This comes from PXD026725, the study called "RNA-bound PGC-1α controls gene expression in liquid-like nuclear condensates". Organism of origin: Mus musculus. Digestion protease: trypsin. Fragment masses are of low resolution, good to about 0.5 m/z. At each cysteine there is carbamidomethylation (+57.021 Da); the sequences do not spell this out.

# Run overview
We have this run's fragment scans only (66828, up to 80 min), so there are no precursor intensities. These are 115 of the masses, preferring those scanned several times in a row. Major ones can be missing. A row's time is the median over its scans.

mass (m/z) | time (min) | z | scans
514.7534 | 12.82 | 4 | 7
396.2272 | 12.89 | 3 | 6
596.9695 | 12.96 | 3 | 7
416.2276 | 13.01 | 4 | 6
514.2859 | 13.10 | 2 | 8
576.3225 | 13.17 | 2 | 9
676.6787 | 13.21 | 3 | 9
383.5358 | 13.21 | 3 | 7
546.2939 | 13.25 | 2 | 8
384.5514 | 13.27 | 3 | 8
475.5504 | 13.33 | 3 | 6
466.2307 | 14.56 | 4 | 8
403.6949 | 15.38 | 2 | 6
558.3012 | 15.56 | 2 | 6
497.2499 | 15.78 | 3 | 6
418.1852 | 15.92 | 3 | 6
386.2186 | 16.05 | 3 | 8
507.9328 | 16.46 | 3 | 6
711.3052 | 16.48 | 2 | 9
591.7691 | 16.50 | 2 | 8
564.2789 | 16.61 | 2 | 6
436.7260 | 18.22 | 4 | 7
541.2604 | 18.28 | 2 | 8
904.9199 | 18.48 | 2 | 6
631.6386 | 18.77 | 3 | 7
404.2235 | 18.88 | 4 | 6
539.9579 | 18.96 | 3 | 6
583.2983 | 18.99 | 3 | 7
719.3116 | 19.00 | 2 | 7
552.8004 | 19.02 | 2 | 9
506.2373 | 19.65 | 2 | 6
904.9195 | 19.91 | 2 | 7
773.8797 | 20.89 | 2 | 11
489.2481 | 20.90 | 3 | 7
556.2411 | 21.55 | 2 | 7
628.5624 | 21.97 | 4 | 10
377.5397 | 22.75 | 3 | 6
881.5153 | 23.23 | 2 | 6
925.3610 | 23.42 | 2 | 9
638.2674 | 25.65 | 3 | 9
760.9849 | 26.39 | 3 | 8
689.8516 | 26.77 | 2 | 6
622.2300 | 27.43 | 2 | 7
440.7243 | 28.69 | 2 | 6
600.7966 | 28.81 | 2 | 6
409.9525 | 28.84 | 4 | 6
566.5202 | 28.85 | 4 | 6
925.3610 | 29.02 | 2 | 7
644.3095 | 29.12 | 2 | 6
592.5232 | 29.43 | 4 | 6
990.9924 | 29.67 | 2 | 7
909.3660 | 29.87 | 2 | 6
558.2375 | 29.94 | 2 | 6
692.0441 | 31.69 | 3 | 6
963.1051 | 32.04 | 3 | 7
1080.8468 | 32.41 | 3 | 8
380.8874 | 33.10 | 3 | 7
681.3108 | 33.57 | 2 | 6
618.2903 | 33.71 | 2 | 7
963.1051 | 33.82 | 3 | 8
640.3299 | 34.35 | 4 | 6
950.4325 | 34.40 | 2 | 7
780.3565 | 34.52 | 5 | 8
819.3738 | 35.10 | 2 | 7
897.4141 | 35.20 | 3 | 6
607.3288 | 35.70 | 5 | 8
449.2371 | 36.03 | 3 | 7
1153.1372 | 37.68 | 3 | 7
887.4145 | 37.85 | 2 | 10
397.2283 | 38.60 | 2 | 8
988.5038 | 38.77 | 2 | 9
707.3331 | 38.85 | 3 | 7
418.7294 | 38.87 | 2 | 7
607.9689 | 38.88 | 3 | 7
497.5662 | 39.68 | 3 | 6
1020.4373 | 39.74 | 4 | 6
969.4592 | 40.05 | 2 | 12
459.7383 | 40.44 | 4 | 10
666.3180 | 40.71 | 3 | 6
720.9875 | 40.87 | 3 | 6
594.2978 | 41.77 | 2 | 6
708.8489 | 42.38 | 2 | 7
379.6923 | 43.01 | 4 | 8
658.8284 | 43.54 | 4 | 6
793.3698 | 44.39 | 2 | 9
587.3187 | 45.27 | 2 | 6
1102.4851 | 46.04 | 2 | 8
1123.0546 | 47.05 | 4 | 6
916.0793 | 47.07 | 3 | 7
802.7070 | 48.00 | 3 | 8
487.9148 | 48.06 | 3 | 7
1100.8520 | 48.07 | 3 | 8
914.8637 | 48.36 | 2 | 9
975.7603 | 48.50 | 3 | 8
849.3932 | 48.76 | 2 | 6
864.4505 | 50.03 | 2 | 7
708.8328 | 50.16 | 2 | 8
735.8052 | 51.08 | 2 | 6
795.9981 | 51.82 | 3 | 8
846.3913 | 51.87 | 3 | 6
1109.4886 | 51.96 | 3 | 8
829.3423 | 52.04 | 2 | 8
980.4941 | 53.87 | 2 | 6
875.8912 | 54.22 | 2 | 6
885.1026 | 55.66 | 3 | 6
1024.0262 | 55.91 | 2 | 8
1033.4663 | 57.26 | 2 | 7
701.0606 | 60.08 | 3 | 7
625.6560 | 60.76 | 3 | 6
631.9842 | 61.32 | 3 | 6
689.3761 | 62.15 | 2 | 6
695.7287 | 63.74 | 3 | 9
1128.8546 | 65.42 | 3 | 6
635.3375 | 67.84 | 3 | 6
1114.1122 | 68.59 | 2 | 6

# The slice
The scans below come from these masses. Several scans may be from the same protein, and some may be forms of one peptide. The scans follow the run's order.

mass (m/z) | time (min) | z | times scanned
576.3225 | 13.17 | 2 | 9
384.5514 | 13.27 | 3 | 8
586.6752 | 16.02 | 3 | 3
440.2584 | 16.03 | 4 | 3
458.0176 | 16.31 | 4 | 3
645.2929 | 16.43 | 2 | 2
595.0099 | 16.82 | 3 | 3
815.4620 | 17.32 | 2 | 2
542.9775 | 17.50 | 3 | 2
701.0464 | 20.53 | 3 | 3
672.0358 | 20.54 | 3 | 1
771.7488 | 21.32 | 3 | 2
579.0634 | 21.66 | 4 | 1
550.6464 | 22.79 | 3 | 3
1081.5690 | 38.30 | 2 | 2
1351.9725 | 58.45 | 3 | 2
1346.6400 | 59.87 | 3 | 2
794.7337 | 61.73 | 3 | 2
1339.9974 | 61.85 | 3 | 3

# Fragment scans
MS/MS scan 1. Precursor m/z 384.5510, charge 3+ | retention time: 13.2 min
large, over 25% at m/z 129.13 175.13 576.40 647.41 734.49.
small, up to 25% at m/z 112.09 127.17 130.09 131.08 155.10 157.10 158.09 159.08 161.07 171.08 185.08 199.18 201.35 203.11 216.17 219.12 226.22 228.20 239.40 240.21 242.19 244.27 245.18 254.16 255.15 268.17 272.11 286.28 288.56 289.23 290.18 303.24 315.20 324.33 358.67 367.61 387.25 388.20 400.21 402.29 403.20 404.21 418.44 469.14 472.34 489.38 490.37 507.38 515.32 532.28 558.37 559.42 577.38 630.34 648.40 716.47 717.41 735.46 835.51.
Peak labels:
y1: 175.13
y2: 303.24
y3: 402.29
y4: 489.38
y5: 576.40
y6: 647.41
y6^2+: 324.33
y7: 734.49
y7^2+: 367.61
y8: 835.51
b2: 216.17
y1-H2O: 157.10
y2-NH3: 286.28
y4-NH3: 472.34
y7-H2O: 716.47
b2-NH3: 199.18
b4-H2O: 400.21
b6^2+ or y5^2+: 288.56
y3 isotope: 403.20
y4 isotope: 490.37
y5 isotope: 577.38
y6 isotope: 648.40
y7 isotope: 735.46
Candidates:
#1 SKTTSASSVKR | 0.99
From: Microtubule-associated protein 4 (Map4, P27546)

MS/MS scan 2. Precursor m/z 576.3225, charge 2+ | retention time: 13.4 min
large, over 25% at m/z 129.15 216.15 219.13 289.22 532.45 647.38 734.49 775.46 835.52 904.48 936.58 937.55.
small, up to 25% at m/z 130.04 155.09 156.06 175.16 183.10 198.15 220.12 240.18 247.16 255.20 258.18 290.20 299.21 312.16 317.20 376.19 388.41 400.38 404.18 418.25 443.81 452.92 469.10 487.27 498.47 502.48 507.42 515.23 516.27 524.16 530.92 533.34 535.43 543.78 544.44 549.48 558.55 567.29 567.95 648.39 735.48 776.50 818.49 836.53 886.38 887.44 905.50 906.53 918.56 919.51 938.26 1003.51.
Same neutral mass as scan 1, in a different charge state and at about the same time. Recurring here: that scan's b2, y1, y6, y7 and y8.
Peak labels:
y1: 175.16
y6: 647.38
y7: 734.49
y8: 835.52
y9: 936.58
y9^2+: 469.10
b2: 216.15
b3: 317.20
b4: 418.25
y8-NH3: 818.49
y9-H2O: 918.56
b2-H2O: 198.15
b3-H2O: 299.21
b4-H2O: 400.38
b5-H2O: 487.27
a3: 289.22
p-H2O^2+: 567.29
y6 isotope: 648.39
y7 isotope: 735.48
y8 isotope: 836.53
y9 isotope: 937.55
Candidates:
#1 SKTTSASSVKR | 0.99
From: Microtubule-associated protein 4 (Map4, P27546)

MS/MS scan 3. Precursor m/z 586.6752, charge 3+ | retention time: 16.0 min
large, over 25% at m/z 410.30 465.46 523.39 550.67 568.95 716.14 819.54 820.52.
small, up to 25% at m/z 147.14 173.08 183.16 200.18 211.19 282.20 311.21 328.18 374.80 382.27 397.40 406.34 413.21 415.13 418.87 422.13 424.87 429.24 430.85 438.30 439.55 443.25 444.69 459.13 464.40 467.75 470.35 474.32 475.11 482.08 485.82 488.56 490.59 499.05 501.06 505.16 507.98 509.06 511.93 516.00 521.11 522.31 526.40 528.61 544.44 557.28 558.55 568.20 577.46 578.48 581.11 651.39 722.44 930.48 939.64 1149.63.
Peak labels:
y1: 147.14
y4: 422.13
y5: 523.39
y6: 651.39
y7: 722.44
y8: 819.54
y8^2+: 410.30
y9^2+: 474.32
y11: 1149.63
y14^2+: 716.14
b2: 200.18
b3: 328.18
b8^2+: 406.34
b9: 939.64
b9^2+: 470.35
b2-NH3: 183.16
b8-H2O^2+ or a4: 397.40
y8 isotope: 820.52
Candidates:
#1 KAKPLATTQPAKTSTSK | 0.99
From: Microtubule-associated protein 4 (Map4, P27546)

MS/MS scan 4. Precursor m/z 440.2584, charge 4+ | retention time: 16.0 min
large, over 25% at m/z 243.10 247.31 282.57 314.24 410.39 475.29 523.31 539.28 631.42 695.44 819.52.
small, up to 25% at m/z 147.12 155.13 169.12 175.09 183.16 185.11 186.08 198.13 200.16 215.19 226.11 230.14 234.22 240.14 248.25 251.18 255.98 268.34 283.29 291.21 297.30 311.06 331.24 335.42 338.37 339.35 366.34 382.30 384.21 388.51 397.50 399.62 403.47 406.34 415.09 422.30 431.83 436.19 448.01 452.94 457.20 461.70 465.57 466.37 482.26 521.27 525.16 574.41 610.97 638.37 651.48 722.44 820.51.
Same neutral mass as scan 3, at another charge and at about the same time. The peaks in common include that scan's b8^2+, y1, y4, y5, y6, y7, y8 and y8^2+.
Peak labels:
y1: 147.12
y2: 234.22
y4: 422.30
y5: 523.31
y6: 651.48
y7: 722.44
y8: 819.52
y8^2+: 410.39
y12^2+: 610.97
b2: 200.16
b8^2+: 406.34
b9^3+: 314.24
b14^3+: 475.29
b2-NH3: 183.16
y8 isotope: 820.51
Candidates:
#1 KAKPLATTQPAKTSTSK | 0.99
From: Microtubule-associated protein 4 (Map4, P27546)

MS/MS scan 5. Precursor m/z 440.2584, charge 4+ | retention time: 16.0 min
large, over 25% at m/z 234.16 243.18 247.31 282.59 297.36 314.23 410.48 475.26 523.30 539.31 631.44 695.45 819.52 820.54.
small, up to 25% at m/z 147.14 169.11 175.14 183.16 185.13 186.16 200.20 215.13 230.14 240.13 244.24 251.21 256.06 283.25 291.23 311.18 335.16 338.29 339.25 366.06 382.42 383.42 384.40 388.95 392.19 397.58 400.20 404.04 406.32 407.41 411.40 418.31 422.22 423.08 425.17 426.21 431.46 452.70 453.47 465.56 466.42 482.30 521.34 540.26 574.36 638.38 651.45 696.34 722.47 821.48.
The same precursor as scan 4 and at about the same time. Shared peaks include scan 4's y1, y2, y4, y5, y6, y7, y8 and y8^2+.
Peak labels:
y1: 147.14
y2: 234.16
y3: 335.16
y4: 422.22
y5: 523.30
y6: 651.45
y7: 722.47
y8: 819.52
y8^2+: 410.48
b2: 200.20
b8^2+: 406.32
b9^3+: 314.23
b14^3+: 475.26
b2-NH3: 183.16
b5-NH3: 521.34
y8 isotope: 820.54
Candidates:
#1 KAKPLATTQPAKTSTSK | 0.99
From: Microtubule-associated protein 4 (Map4, P27546)

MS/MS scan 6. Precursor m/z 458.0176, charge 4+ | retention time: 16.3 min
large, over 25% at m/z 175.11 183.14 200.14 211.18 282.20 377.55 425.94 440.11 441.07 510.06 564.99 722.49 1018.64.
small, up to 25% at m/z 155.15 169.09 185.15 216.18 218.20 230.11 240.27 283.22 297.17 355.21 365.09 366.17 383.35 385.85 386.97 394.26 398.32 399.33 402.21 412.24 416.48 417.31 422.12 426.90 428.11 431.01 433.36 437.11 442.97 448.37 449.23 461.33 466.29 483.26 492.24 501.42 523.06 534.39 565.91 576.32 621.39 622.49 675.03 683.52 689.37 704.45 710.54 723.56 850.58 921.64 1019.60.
Peak labels:
y2: 218.20
y4: 433.36
y5: 534.39
y6: 621.39
y7: 722.49
y8: 850.58
y8^2+: 425.94
y9: 921.64
y9^2+: 461.33
y10: 1018.64
y10^2+: 510.06
y13^2+: 675.03
y14^2+: 710.54
b2: 200.14
b3: 297.17
b7: 683.52
y7-H2O: 704.45
y11-H2O^2+: 564.99
b2-NH3: 183.14
y7 isotope: 723.56
y10 isotope: 1019.60
Candidates:
#1 AKPLATTQPAKTSTSKAK | 0.99
From: Microtubule-associated protein 4 (Map4, P27546)

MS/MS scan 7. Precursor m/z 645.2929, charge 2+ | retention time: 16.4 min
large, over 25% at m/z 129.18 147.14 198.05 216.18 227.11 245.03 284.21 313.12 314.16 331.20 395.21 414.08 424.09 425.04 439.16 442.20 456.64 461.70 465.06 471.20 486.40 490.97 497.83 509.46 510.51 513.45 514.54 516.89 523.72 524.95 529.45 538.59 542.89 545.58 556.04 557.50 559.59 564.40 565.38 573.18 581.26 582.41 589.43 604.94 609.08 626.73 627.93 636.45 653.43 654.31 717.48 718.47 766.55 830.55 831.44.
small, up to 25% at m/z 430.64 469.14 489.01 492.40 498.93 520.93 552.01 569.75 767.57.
Peak labels:
y1: 147.14
y2: 284.21
y6: 717.48
y7: 830.55
b2: 245.03
b5: 573.18
y1-H2O: 129.18
b2-H2O: 227.11
b4-H2O: 442.20
p-H2O^2+: 636.45
y6 isotope: 718.47
y7 isotope: 831.44
Candidates:
#1 EDSQLASM(ox)QHK | 0.99
From: Microtubule-associated protein 4 (Map4, P27546)

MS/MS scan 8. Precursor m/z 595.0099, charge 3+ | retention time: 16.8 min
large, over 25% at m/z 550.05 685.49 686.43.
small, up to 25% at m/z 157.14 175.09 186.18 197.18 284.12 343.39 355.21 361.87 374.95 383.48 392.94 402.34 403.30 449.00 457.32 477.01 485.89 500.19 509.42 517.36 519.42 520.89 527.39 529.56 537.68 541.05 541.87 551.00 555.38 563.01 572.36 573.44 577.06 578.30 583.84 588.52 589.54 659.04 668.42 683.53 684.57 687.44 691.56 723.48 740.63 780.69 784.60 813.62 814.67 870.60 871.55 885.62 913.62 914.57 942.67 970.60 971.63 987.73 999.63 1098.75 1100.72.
Peak labels:
y1: 175.09
y3: 402.34
y4: 517.36
y5: 588.52
y6: 685.49
y6^2+: 343.39
y7: 813.62
y8: 870.60
y9: 999.63
y10: 1100.72
b3: 355.21
b5: 555.38
b6: 683.53
b7: 784.60
b8: 913.62
b8^2+: 457.32
b9: 970.60
b9^2+: 485.89
b10: 1098.75
b10^2+: 550.05
b13^2+: 691.56
y1-H2O: 157.14
y6-NH3: 668.42
b10-H2O^2+: 541.05
a5: 527.39
y3 isotope: 403.30
b6 isotope: 684.57
y6 isotope: 686.43
y8 isotope: 871.55
b8 isotope: 914.57
b9 isotope: 971.63
Candidates:
#1 RPTSIKTEGKPADVKR | 0.99
From: Microtubule-associated protein 4 (Map4, P27546)

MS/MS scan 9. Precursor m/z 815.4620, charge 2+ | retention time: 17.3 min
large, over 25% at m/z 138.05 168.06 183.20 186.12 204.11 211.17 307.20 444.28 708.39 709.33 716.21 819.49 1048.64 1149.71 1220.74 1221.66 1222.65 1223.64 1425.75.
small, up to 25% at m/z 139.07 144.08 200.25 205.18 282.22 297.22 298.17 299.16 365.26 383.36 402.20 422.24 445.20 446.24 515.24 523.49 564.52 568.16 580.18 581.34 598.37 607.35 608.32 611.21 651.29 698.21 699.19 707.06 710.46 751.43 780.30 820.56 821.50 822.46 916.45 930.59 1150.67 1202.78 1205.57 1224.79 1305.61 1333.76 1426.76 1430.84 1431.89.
Compared with scan 3, this peptide measures about 128.09 Da lighter. Recurring here: scan 3's y4, y6, y8, y11 and y14^2+. Moved by the same mass: that scan's b3 to 200.25 (b2 here).
Peak labels:
y4: 422.24
y6: 651.29
y8: 819.49
y10: 1048.64
y11: 1149.71
y12: 1220.74
y13: 1333.76
y14: 1430.84
y14^2+: 716.21
y15^2+: 780.30
b2: 200.25
b3: 297.22
b14^2+: 699.19
y9-NH3: 930.59
b2-NH3: 183.20
b6-H2O: 564.52
y8 isotope: 820.56
y11 isotope: 1150.67
y14 isotope: 1431.89
Candidates:
#1 AKPLATTQPAKTSTSK | 0.99
From: Microtubule-associated protein 4 (Map4, P27546)

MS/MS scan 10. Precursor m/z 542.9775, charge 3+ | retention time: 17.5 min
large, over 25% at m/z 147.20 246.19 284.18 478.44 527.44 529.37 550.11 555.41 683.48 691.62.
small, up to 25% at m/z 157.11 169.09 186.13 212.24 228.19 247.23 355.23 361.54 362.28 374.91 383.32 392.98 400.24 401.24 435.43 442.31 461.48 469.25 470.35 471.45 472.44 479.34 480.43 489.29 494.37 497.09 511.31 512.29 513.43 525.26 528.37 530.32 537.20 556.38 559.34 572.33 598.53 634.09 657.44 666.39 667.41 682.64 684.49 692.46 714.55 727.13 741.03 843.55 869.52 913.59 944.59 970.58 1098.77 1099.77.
Relative to scan 8, the neutral mass is about 156.10 Da lighter. The peaks in common include scan 8's b3, b5, b6, b8, b9, b10, b10^2+ and b13^2+. Shifted by that mass: scan 8's y3 to 246.19 (y2 here), y6 to 529.37 (y5 here), y7 to 657.44 (y6 here), y8 to 714.55 (y7 here), y9 to 843.55 (y8 here).
Peak labels:
y1: 147.20
y2: 246.19
y5: 529.37
y6: 657.44
y7: 714.55
y8: 843.55
y9: 944.59
b3: 355.23
b4: 442.31
b5: 555.41
b6: 683.48
b7^2+: 392.98
b8: 913.59
b9: 970.58
b10: 1098.77
b10^2+: 550.11
b11^2+: 598.53
b12^2+: 634.09
b13^2+: 691.62
b14^2+: 741.03
b13-H2O^2+: 682.64
a5: 527.44
y5 isotope: 530.32
b5 isotope: 556.38
b6 isotope: 684.49
b10 isotope: 1099.77
Candidates:
#1 RPTSIKTEGKPADVK | 0.99
From: Microtubule-associated protein 4 (Map4, P27546)

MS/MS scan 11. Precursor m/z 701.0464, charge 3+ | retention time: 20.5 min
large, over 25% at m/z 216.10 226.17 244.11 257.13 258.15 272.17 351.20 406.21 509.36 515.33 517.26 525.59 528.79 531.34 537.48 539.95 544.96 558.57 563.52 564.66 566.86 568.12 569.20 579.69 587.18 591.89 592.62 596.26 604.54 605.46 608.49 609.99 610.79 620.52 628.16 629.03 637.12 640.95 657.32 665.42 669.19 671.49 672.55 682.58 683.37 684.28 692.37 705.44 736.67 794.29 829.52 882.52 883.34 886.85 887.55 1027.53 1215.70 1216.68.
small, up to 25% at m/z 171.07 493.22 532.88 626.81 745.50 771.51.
Peak labels:
y2: 272.17
y5: 517.26
y6: 604.54
y7^2+: 351.20
y8: 829.52
y10^2+: 509.36
y12: 1215.70
y12^2+: 608.49
y12^3+: 406.21
y13^2+: 672.55
y14^2+: 736.67
y15^2+: 794.29
y17^3+: 591.89
b3: 216.10
b6: 515.33
b13^2+: 637.12
b19^3+: 610.79
b13-H2O^2+: 628.16
b18^3+ or y6-NH3: 587.18
y12 isotope: 1216.68
Candidates:
#1 SGALSVDKKPTSTKPSSSAPR | 0.99
From: Microtubule-associated protein 4 (Map4, P27546)

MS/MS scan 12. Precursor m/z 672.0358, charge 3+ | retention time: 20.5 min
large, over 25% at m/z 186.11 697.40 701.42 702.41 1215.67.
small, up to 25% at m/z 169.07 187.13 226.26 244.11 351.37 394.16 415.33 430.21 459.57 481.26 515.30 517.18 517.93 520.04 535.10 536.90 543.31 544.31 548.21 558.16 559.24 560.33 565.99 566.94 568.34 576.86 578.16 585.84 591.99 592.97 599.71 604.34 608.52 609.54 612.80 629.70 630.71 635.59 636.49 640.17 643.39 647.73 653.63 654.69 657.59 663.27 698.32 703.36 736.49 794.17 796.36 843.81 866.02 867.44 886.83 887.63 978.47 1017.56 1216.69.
Compared with scan 11, this peptide measures about 87.03 Da lighter. Recurring here: that scan's y5, y6, y7^2+, y12, y12^2+, y14^2+ and y15^2+.
Peak labels:
y4: 430.21
y5: 517.18
y6: 604.34
y7: 701.42
y7^2+: 351.37
y8^2+: 415.33
y10: 1017.56
y12: 1215.67
y12^2+: 608.52
y14^2+: 736.49
y15^2+: 794.17
y16^2+: 843.81
y17^2+: 886.83
b6: 543.31
b13^2+: 657.59
y7 isotope: 702.41
y12 isotope: 1216.69
Candidates:
#1 GALSVDKKPTSTKPSSSAPR | 0.99
From: Microtubule-associated protein 4 (Map4, P27546)

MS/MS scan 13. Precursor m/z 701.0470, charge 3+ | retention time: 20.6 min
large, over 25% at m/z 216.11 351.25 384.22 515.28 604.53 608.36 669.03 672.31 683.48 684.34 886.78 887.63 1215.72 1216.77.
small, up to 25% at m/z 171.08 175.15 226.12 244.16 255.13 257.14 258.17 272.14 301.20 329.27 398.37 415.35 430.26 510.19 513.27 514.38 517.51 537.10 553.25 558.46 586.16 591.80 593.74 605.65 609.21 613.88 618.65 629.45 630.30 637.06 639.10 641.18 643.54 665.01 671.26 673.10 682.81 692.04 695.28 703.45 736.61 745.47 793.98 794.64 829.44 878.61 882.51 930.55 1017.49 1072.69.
Same precursor as scan 11 and at about the same time. The peaks in common include scan 11's y2, y6, y7^2+, y8, y12, y12^2+, y14^2+ and y15^2+.
Peak labels:
y1: 175.15
y2: 272.14
y4: 430.26
y6: 604.53
y7^2+: 351.25
y8: 829.44
y8^2+: 415.35
y9: 930.55
y10: 1017.49
y12: 1215.72
y12^2+: 608.36
y14^2+: 736.61
y15^2+: 793.98
y17^2+: 886.78
b3: 216.11
b4: 329.27
b6: 515.28
b13^2+: 637.06
b14-H2O^2+: 692.04
a4: 301.20
y13^2+ or y20^3+: 672.31
p-H2O^3+: 695.28
y6 isotope: 605.65
y12 isotope: 1216.77
Candidates:
#1 SGALSVDKKPTSTKPSSSAPR | 0.99
From: Microtubule-associated protein 4 (Map4, P27546)

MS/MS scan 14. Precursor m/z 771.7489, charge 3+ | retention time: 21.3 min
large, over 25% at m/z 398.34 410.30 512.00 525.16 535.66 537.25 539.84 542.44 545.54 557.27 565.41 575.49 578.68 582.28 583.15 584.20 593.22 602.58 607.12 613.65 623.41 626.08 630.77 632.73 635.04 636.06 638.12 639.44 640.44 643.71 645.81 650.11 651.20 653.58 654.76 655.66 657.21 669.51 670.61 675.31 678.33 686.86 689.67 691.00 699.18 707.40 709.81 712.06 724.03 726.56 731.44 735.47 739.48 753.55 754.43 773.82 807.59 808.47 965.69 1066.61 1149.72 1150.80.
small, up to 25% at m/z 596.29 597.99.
Peak labels:
y4: 398.34
y8: 807.59
y10: 965.69
y12: 1149.72
y12^2+: 575.49
y15^2+: 731.44
b12^2+: 675.31
b15^3+: 535.66
b4-H2O: 410.30
b10-H3PO4: 1066.61
b12-H3PO4^2+: 626.08
b13-H3PO4^2+: 669.51
y6 or y13^2+: 639.44
p-H3PO4^3+: 739.48
y8 isotope: 808.47
y12 isotope: 1150.80
Candidates:
#1 VAEKRTS(ph)PSKPSSAPALKPGPK | 0.70
From: Microtubule-associated protein 4 (Map4, P27546), if the peptide is right

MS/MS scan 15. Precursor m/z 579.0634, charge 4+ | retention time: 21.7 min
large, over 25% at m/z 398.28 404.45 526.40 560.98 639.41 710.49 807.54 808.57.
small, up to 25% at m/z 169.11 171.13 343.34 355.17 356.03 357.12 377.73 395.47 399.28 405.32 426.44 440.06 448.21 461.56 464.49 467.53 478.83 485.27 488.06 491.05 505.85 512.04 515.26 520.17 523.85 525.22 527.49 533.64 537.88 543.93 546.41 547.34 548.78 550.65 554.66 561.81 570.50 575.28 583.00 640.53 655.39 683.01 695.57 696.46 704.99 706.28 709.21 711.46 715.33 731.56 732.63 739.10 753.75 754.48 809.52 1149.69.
Peak labels:
y4: 398.28
y5: 526.40
y6: 639.41
y7: 710.49
y8: 807.54
y8^2+: 404.45
y12: 1149.69
y14^2+: 683.01
y15^2+: 731.56
y21^3+: 739.10
b2: 171.13
b6^2+: 343.34
b7-H3PO4: 754.48
b7-H3PO4^2+: 377.73
b8-H3PO4^2+: 426.44
b14-H3PO4^2+: 704.99
b14^2+ or b15-H3PO4^2+: 753.75
p-H3PO4^4+: 554.66
y4 isotope: 399.28
y5 isotope: 527.49
y6 isotope: 640.53
y8 isotope: 808.57
Candidates:
#1 VAEKRTS(ph)PSKPSSAPALKPGPK | 0.90
From: Microtubule-associated protein 4 (Map4, P27546)

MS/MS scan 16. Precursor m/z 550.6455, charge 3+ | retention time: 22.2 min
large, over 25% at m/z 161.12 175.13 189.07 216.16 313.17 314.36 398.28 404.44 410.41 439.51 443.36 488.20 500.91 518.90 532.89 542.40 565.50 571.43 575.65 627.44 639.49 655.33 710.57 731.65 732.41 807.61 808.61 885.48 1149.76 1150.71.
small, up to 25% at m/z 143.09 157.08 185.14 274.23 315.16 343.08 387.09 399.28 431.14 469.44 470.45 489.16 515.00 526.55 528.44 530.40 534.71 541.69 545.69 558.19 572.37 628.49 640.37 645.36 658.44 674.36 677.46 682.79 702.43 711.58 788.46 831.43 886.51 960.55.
Compared with scan 15, the neutral mass is about 663.31 Da lighter. The peaks in common include scan 15's y4, y6, y7, y8, y8^2+, y12, y14^2+ and y15^2+.
Peak labels:
y4: 398.28
y6: 639.49
y7: 710.57
y8: 807.61
y8^2+: 404.44
y12: 1149.76
y12^2+: 575.65
y14^2+: 682.79
y15^2+: 731.65
y15^3+: 488.20
b2: 189.07
b8^2+: 387.09
a2: 161.12
y4 isotope: 399.28
y6 isotope: 640.37
y7 isotope: 711.58
y8 isotope: 808.61
y12 isotope: 1150.71
Candidates:
#1 TSPSKPSSAPALKPGPK | 0.99
From: Microtubule-associated protein 4 (Map4, P27546)

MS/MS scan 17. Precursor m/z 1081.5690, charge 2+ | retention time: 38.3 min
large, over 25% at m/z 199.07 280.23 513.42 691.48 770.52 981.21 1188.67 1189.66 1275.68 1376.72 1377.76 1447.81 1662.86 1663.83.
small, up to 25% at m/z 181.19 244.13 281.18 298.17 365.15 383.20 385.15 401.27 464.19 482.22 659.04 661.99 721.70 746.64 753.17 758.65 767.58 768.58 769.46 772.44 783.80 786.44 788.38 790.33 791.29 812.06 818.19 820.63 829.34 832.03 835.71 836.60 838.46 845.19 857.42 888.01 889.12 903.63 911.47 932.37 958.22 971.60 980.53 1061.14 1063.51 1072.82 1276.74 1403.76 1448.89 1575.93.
Peak labels:
y7: 691.48
y8: 790.33
y9: 903.63
y12: 1188.67
y13: 1275.68
y14: 1376.72
y15: 1447.81
y16: 1575.93
y16^2+: 788.38
y17: 1662.86
y17^2+: 832.03
y20^2+: 980.53
b4: 401.27
b8: 786.44
y2-H2O: 244.13
y8-H2O: 772.44
b4-H2O: 383.20
b5-H2O: 482.22
b8-H2O: 768.58
p-H2O^2+: 1072.82
y12 isotope: 1189.66
y13 isotope: 1276.74
y14 isotope: 1377.76
y15 isotope: 1448.89
y17 isotope: 1663.83
Candidates:
#1 TTPTVSKATSPSTLVSTGPSSR | 0.99
From: Microtubule-associated protein 4 (Map4, P27546)

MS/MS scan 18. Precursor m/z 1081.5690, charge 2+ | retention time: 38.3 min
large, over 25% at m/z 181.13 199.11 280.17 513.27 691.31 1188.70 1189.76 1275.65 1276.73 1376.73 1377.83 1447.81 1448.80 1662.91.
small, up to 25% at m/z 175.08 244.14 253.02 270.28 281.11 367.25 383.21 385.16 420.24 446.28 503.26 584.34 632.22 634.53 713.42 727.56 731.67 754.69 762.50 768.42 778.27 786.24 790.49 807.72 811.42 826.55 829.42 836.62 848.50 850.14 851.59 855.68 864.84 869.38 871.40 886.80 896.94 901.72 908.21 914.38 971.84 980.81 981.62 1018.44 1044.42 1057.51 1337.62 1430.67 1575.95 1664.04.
The same precursor as scan 17 and at about the same time. The peaks in common include that scan's y8, y12, y13, y14, y15, y16, y17 and y20^2+.
Peak labels:
y4: 446.28
y5: 503.26
y7: 691.31
y8: 790.49
y12: 1188.70
y13: 1275.65
y14: 1376.73
y15: 1447.81
y16: 1575.95
y17: 1662.91
y20^2+: 980.81
y2-H2O: 244.14
b4-H2O: 383.21
b8-H2O: 768.42
y1 or a2: 175.08
y12 isotope: 1189.76
y13 isotope: 1276.73
y14 isotope: 1377.83
y15 isotope: 1448.80
y17 isotope: 1664.04
Candidates:
#1 TTPTVSKATSPSTLVSTGPSSR | 0.99
From: Microtubule-associated protein 4 (Map4, P27546)

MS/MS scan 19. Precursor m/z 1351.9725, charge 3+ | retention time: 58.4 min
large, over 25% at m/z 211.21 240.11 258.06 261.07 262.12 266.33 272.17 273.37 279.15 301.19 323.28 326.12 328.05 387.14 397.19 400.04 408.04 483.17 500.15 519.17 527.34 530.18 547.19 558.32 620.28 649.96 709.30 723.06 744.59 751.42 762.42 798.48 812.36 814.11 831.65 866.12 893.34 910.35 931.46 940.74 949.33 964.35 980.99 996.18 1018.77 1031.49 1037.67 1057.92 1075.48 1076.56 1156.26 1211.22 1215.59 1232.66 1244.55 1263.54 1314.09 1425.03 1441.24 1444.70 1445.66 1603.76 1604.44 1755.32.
Peak labels:
y7: 762.42
y10: 1075.48
y14: 1444.70
y14^2+: 723.06
y24^2+: 1314.09
y27^2+: 1441.24
y30^2+: 1603.76
b3: 272.17
b4: 400.04
b5: 547.19
b12: 1244.55
b5-NH3 or b10^2+: 530.18
y10 isotope: 1076.56
y14 isotope: 1445.66
Candidates:
#1 AAEQM(ox)STLPIDAPSPLENLEQKETPGSQPSEPCSGVSR | 0.90
From: Microtubule-associated protein 4 (Map4, P27546)

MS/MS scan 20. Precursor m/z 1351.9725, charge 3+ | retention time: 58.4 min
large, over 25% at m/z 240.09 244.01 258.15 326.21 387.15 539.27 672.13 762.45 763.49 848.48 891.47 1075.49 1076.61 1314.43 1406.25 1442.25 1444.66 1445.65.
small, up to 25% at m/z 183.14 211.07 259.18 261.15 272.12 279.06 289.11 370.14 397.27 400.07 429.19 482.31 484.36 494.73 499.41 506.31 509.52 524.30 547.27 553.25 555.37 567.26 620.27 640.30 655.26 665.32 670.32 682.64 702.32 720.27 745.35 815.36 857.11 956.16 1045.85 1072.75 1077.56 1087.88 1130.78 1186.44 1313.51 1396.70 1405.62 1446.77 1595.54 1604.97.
The same precursor as scan 19 and at about the same time. Shared peaks include scan 19's b3, b5, y7, y10 and y14.
Peak labels:
y6: 665.32
y7: 762.45
y8: 891.47
y10: 1075.49
y14: 1444.66
y26^2+: 1405.62
b3: 272.12
b5: 547.27
b8: 848.48
y7-NH3: 745.35
y26-H2O^2+: 1396.70
y7 isotope: 763.49
y10 isotope: 1076.61
y14 isotope: 1445.65
Candidates:
#1 AAEQM(ox)STLPIDAPSPLENLEQKETPGSQPSEPCSGVSR | 0.90
From: Microtubule-associated protein 4 (Map4, P27546)

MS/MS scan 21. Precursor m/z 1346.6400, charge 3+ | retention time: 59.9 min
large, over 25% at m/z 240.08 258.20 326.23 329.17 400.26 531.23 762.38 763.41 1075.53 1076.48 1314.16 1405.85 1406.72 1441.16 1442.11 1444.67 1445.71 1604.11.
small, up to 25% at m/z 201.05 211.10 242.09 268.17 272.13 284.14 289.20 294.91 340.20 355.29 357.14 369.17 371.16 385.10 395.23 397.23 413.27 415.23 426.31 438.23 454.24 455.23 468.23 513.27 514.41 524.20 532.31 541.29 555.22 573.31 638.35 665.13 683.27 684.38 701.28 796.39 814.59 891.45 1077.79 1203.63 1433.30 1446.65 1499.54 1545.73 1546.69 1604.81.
Relative to scan 19, this peptide measures about 16.00 Da lighter. Recurring here: that scan's b3, y7, y10, y14, y27^2+ and y30^2+. Moved by the same mass: scan 19's b5 to 531.23.
Peak labels:
y7: 762.38
y8: 891.45
y10: 1075.53
y11: 1203.63
y14: 1444.67
y15: 1545.73
y26^2+: 1405.85
y27^2+: 1441.16
y30^2+: 1604.11
b3: 272.13
b5: 531.23
b5-H2O: 513.27
b7-H2O: 701.28
b16-H2O: 1604.81
b4 or y4-H2O: 400.26
y7 isotope: 763.41
y10 isotope: 1076.48
y14 isotope: 1445.71
y15 isotope: 1546.69
Candidates:
#1 AAEQMSTLPIDAPSPLENLEQKETPGSQPSEPCSGVSR | 0.90
From: Microtubule-associated protein 4 (Map4, P27546)

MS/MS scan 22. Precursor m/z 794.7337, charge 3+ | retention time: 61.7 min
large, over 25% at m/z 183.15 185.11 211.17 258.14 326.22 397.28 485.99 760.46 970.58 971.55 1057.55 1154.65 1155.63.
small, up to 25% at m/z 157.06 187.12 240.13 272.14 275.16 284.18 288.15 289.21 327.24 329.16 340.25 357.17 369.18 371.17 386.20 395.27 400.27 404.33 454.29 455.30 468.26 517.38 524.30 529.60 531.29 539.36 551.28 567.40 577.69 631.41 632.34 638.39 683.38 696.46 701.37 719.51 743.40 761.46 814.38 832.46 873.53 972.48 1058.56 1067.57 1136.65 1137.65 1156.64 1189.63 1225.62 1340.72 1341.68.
Peak labels:
y2: 275.16
y3: 404.33
y4: 517.38
y5: 631.41
y6: 760.46
y7: 873.53
y8: 970.58
y8^2+: 485.99
y9: 1057.55
y10: 1154.65
y11: 1225.62
y12: 1340.72
b3: 272.14
b4: 400.27
b5: 531.29
y6-NH3: 743.40
y10-H2O: 1136.65
b7-H2O: 701.37
b8-H2O: 814.38
b8 or y15^2+: 832.46
y5 isotope: 632.34
y6 isotope: 761.46
y8 isotope: 971.55
y9 isotope: 1058.56
y10 isotope: 1155.63
y12 isotope: 1341.68
Candidates:
#1 AAEQMSTLPIDAPSPLENLEQK | 0.99
From: Microtubule-associated protein 4 (Map4, P27546)

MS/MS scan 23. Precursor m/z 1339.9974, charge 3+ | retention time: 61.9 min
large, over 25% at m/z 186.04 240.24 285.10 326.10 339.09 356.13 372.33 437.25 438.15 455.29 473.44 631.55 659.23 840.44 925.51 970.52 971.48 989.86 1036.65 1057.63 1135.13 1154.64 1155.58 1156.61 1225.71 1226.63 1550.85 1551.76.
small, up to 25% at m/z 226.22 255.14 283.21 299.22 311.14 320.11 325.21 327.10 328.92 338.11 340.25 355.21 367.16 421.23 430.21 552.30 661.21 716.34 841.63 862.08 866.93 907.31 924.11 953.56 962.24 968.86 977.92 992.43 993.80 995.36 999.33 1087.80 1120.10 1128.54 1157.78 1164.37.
Against scan 22, the neutral mass is about 1635.79 Da heavier. Shared peaks include that scan's y5, y8, y9, y10 and y11.
Peak labels:
y5: 631.55
y7^2+: 437.25
y8: 970.52
y9: 1057.63
y10: 1154.64
y11: 1225.71
y14: 1550.85
b2: 186.04
b5: 473.44
y8-NH3: 953.56
b3-H2O: 255.14
b4-H2O: 356.13
b5-H2O: 455.29
b6-H2O: 552.30
y8 isotope: 971.48
y10 isotope: 1155.58
y11 isotope: 1226.63
y14 isotope: 1551.76
Candidates:
#1 GQSTVPPCTASPEPVKAAEQMSTLPIDAPSPLENLEQK | 0.90
From: Microtubule-associated protein 4 (Map4, P27546)

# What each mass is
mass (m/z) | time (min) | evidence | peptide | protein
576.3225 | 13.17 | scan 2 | SKTTSASSVKR | Map4
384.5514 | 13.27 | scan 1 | SKTTSASSVKR | Map4
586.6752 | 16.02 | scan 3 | KAKPLATTQPAKTSTSK | Map4
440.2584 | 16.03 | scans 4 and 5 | KAKPLATTQPAKTSTSK | Map4
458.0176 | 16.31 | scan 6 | AKPLATTQPAKTSTSKAK | Map4
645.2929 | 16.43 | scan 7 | EDSQLASM(ox)QHK | Map4
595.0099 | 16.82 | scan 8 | RPTSIKTEGKPADVKR | Map4
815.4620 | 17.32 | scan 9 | AKPLATTQPAKTSTSK | Map4
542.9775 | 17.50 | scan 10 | RPTSIKTEGKPADVK | Map4
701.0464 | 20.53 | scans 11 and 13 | SGALSVDKKPTSTKPSSSAPR | Map4
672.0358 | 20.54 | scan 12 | GALSVDKKPTSTKPSSSAPR | Map4
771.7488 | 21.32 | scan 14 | VAEKRTS(ph)PSKPSSAPALKPGPK (uncertain) | Map4, if the peptide is right
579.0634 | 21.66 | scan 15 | VAEKRTS(ph)PSKPSSAPALKPGPK | Map4
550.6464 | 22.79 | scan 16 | TSPSKPSSAPALKPGPK | Map4
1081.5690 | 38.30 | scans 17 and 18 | TTPTVSKATSPSTLVSTGPSSR | Map4
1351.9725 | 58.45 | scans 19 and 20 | AAEQM(ox)STLPIDAPSPLENLEQKETPGSQPSEPCSGVSR | Map4
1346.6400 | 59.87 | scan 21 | AAEQMSTLPIDAPSPLENLEQKETPGSQPSEPCSGVSR | Map4
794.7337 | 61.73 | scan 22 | AAEQMSTLPIDAPSPLENLEQK | Map4
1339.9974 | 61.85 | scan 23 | GQSTVPPCTASPEPVKAAEQMSTLPIDAPSPLENLEQK | Map4

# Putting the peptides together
- Scans 1, 2, 3, 4, 5, 6, 7, 8, 9, 10, 11, 12, 13, 15, 16, 17, 18, 19, 20, 21, 22 and 23: 15 peptides of Microtubule-associated protein 4 (Map4, P27546). These scans cover residues 577-641, 671-689, 754-797, 806-821, 834-844 and 872-892 of its 1125 residues. Scan 14 may belong here too.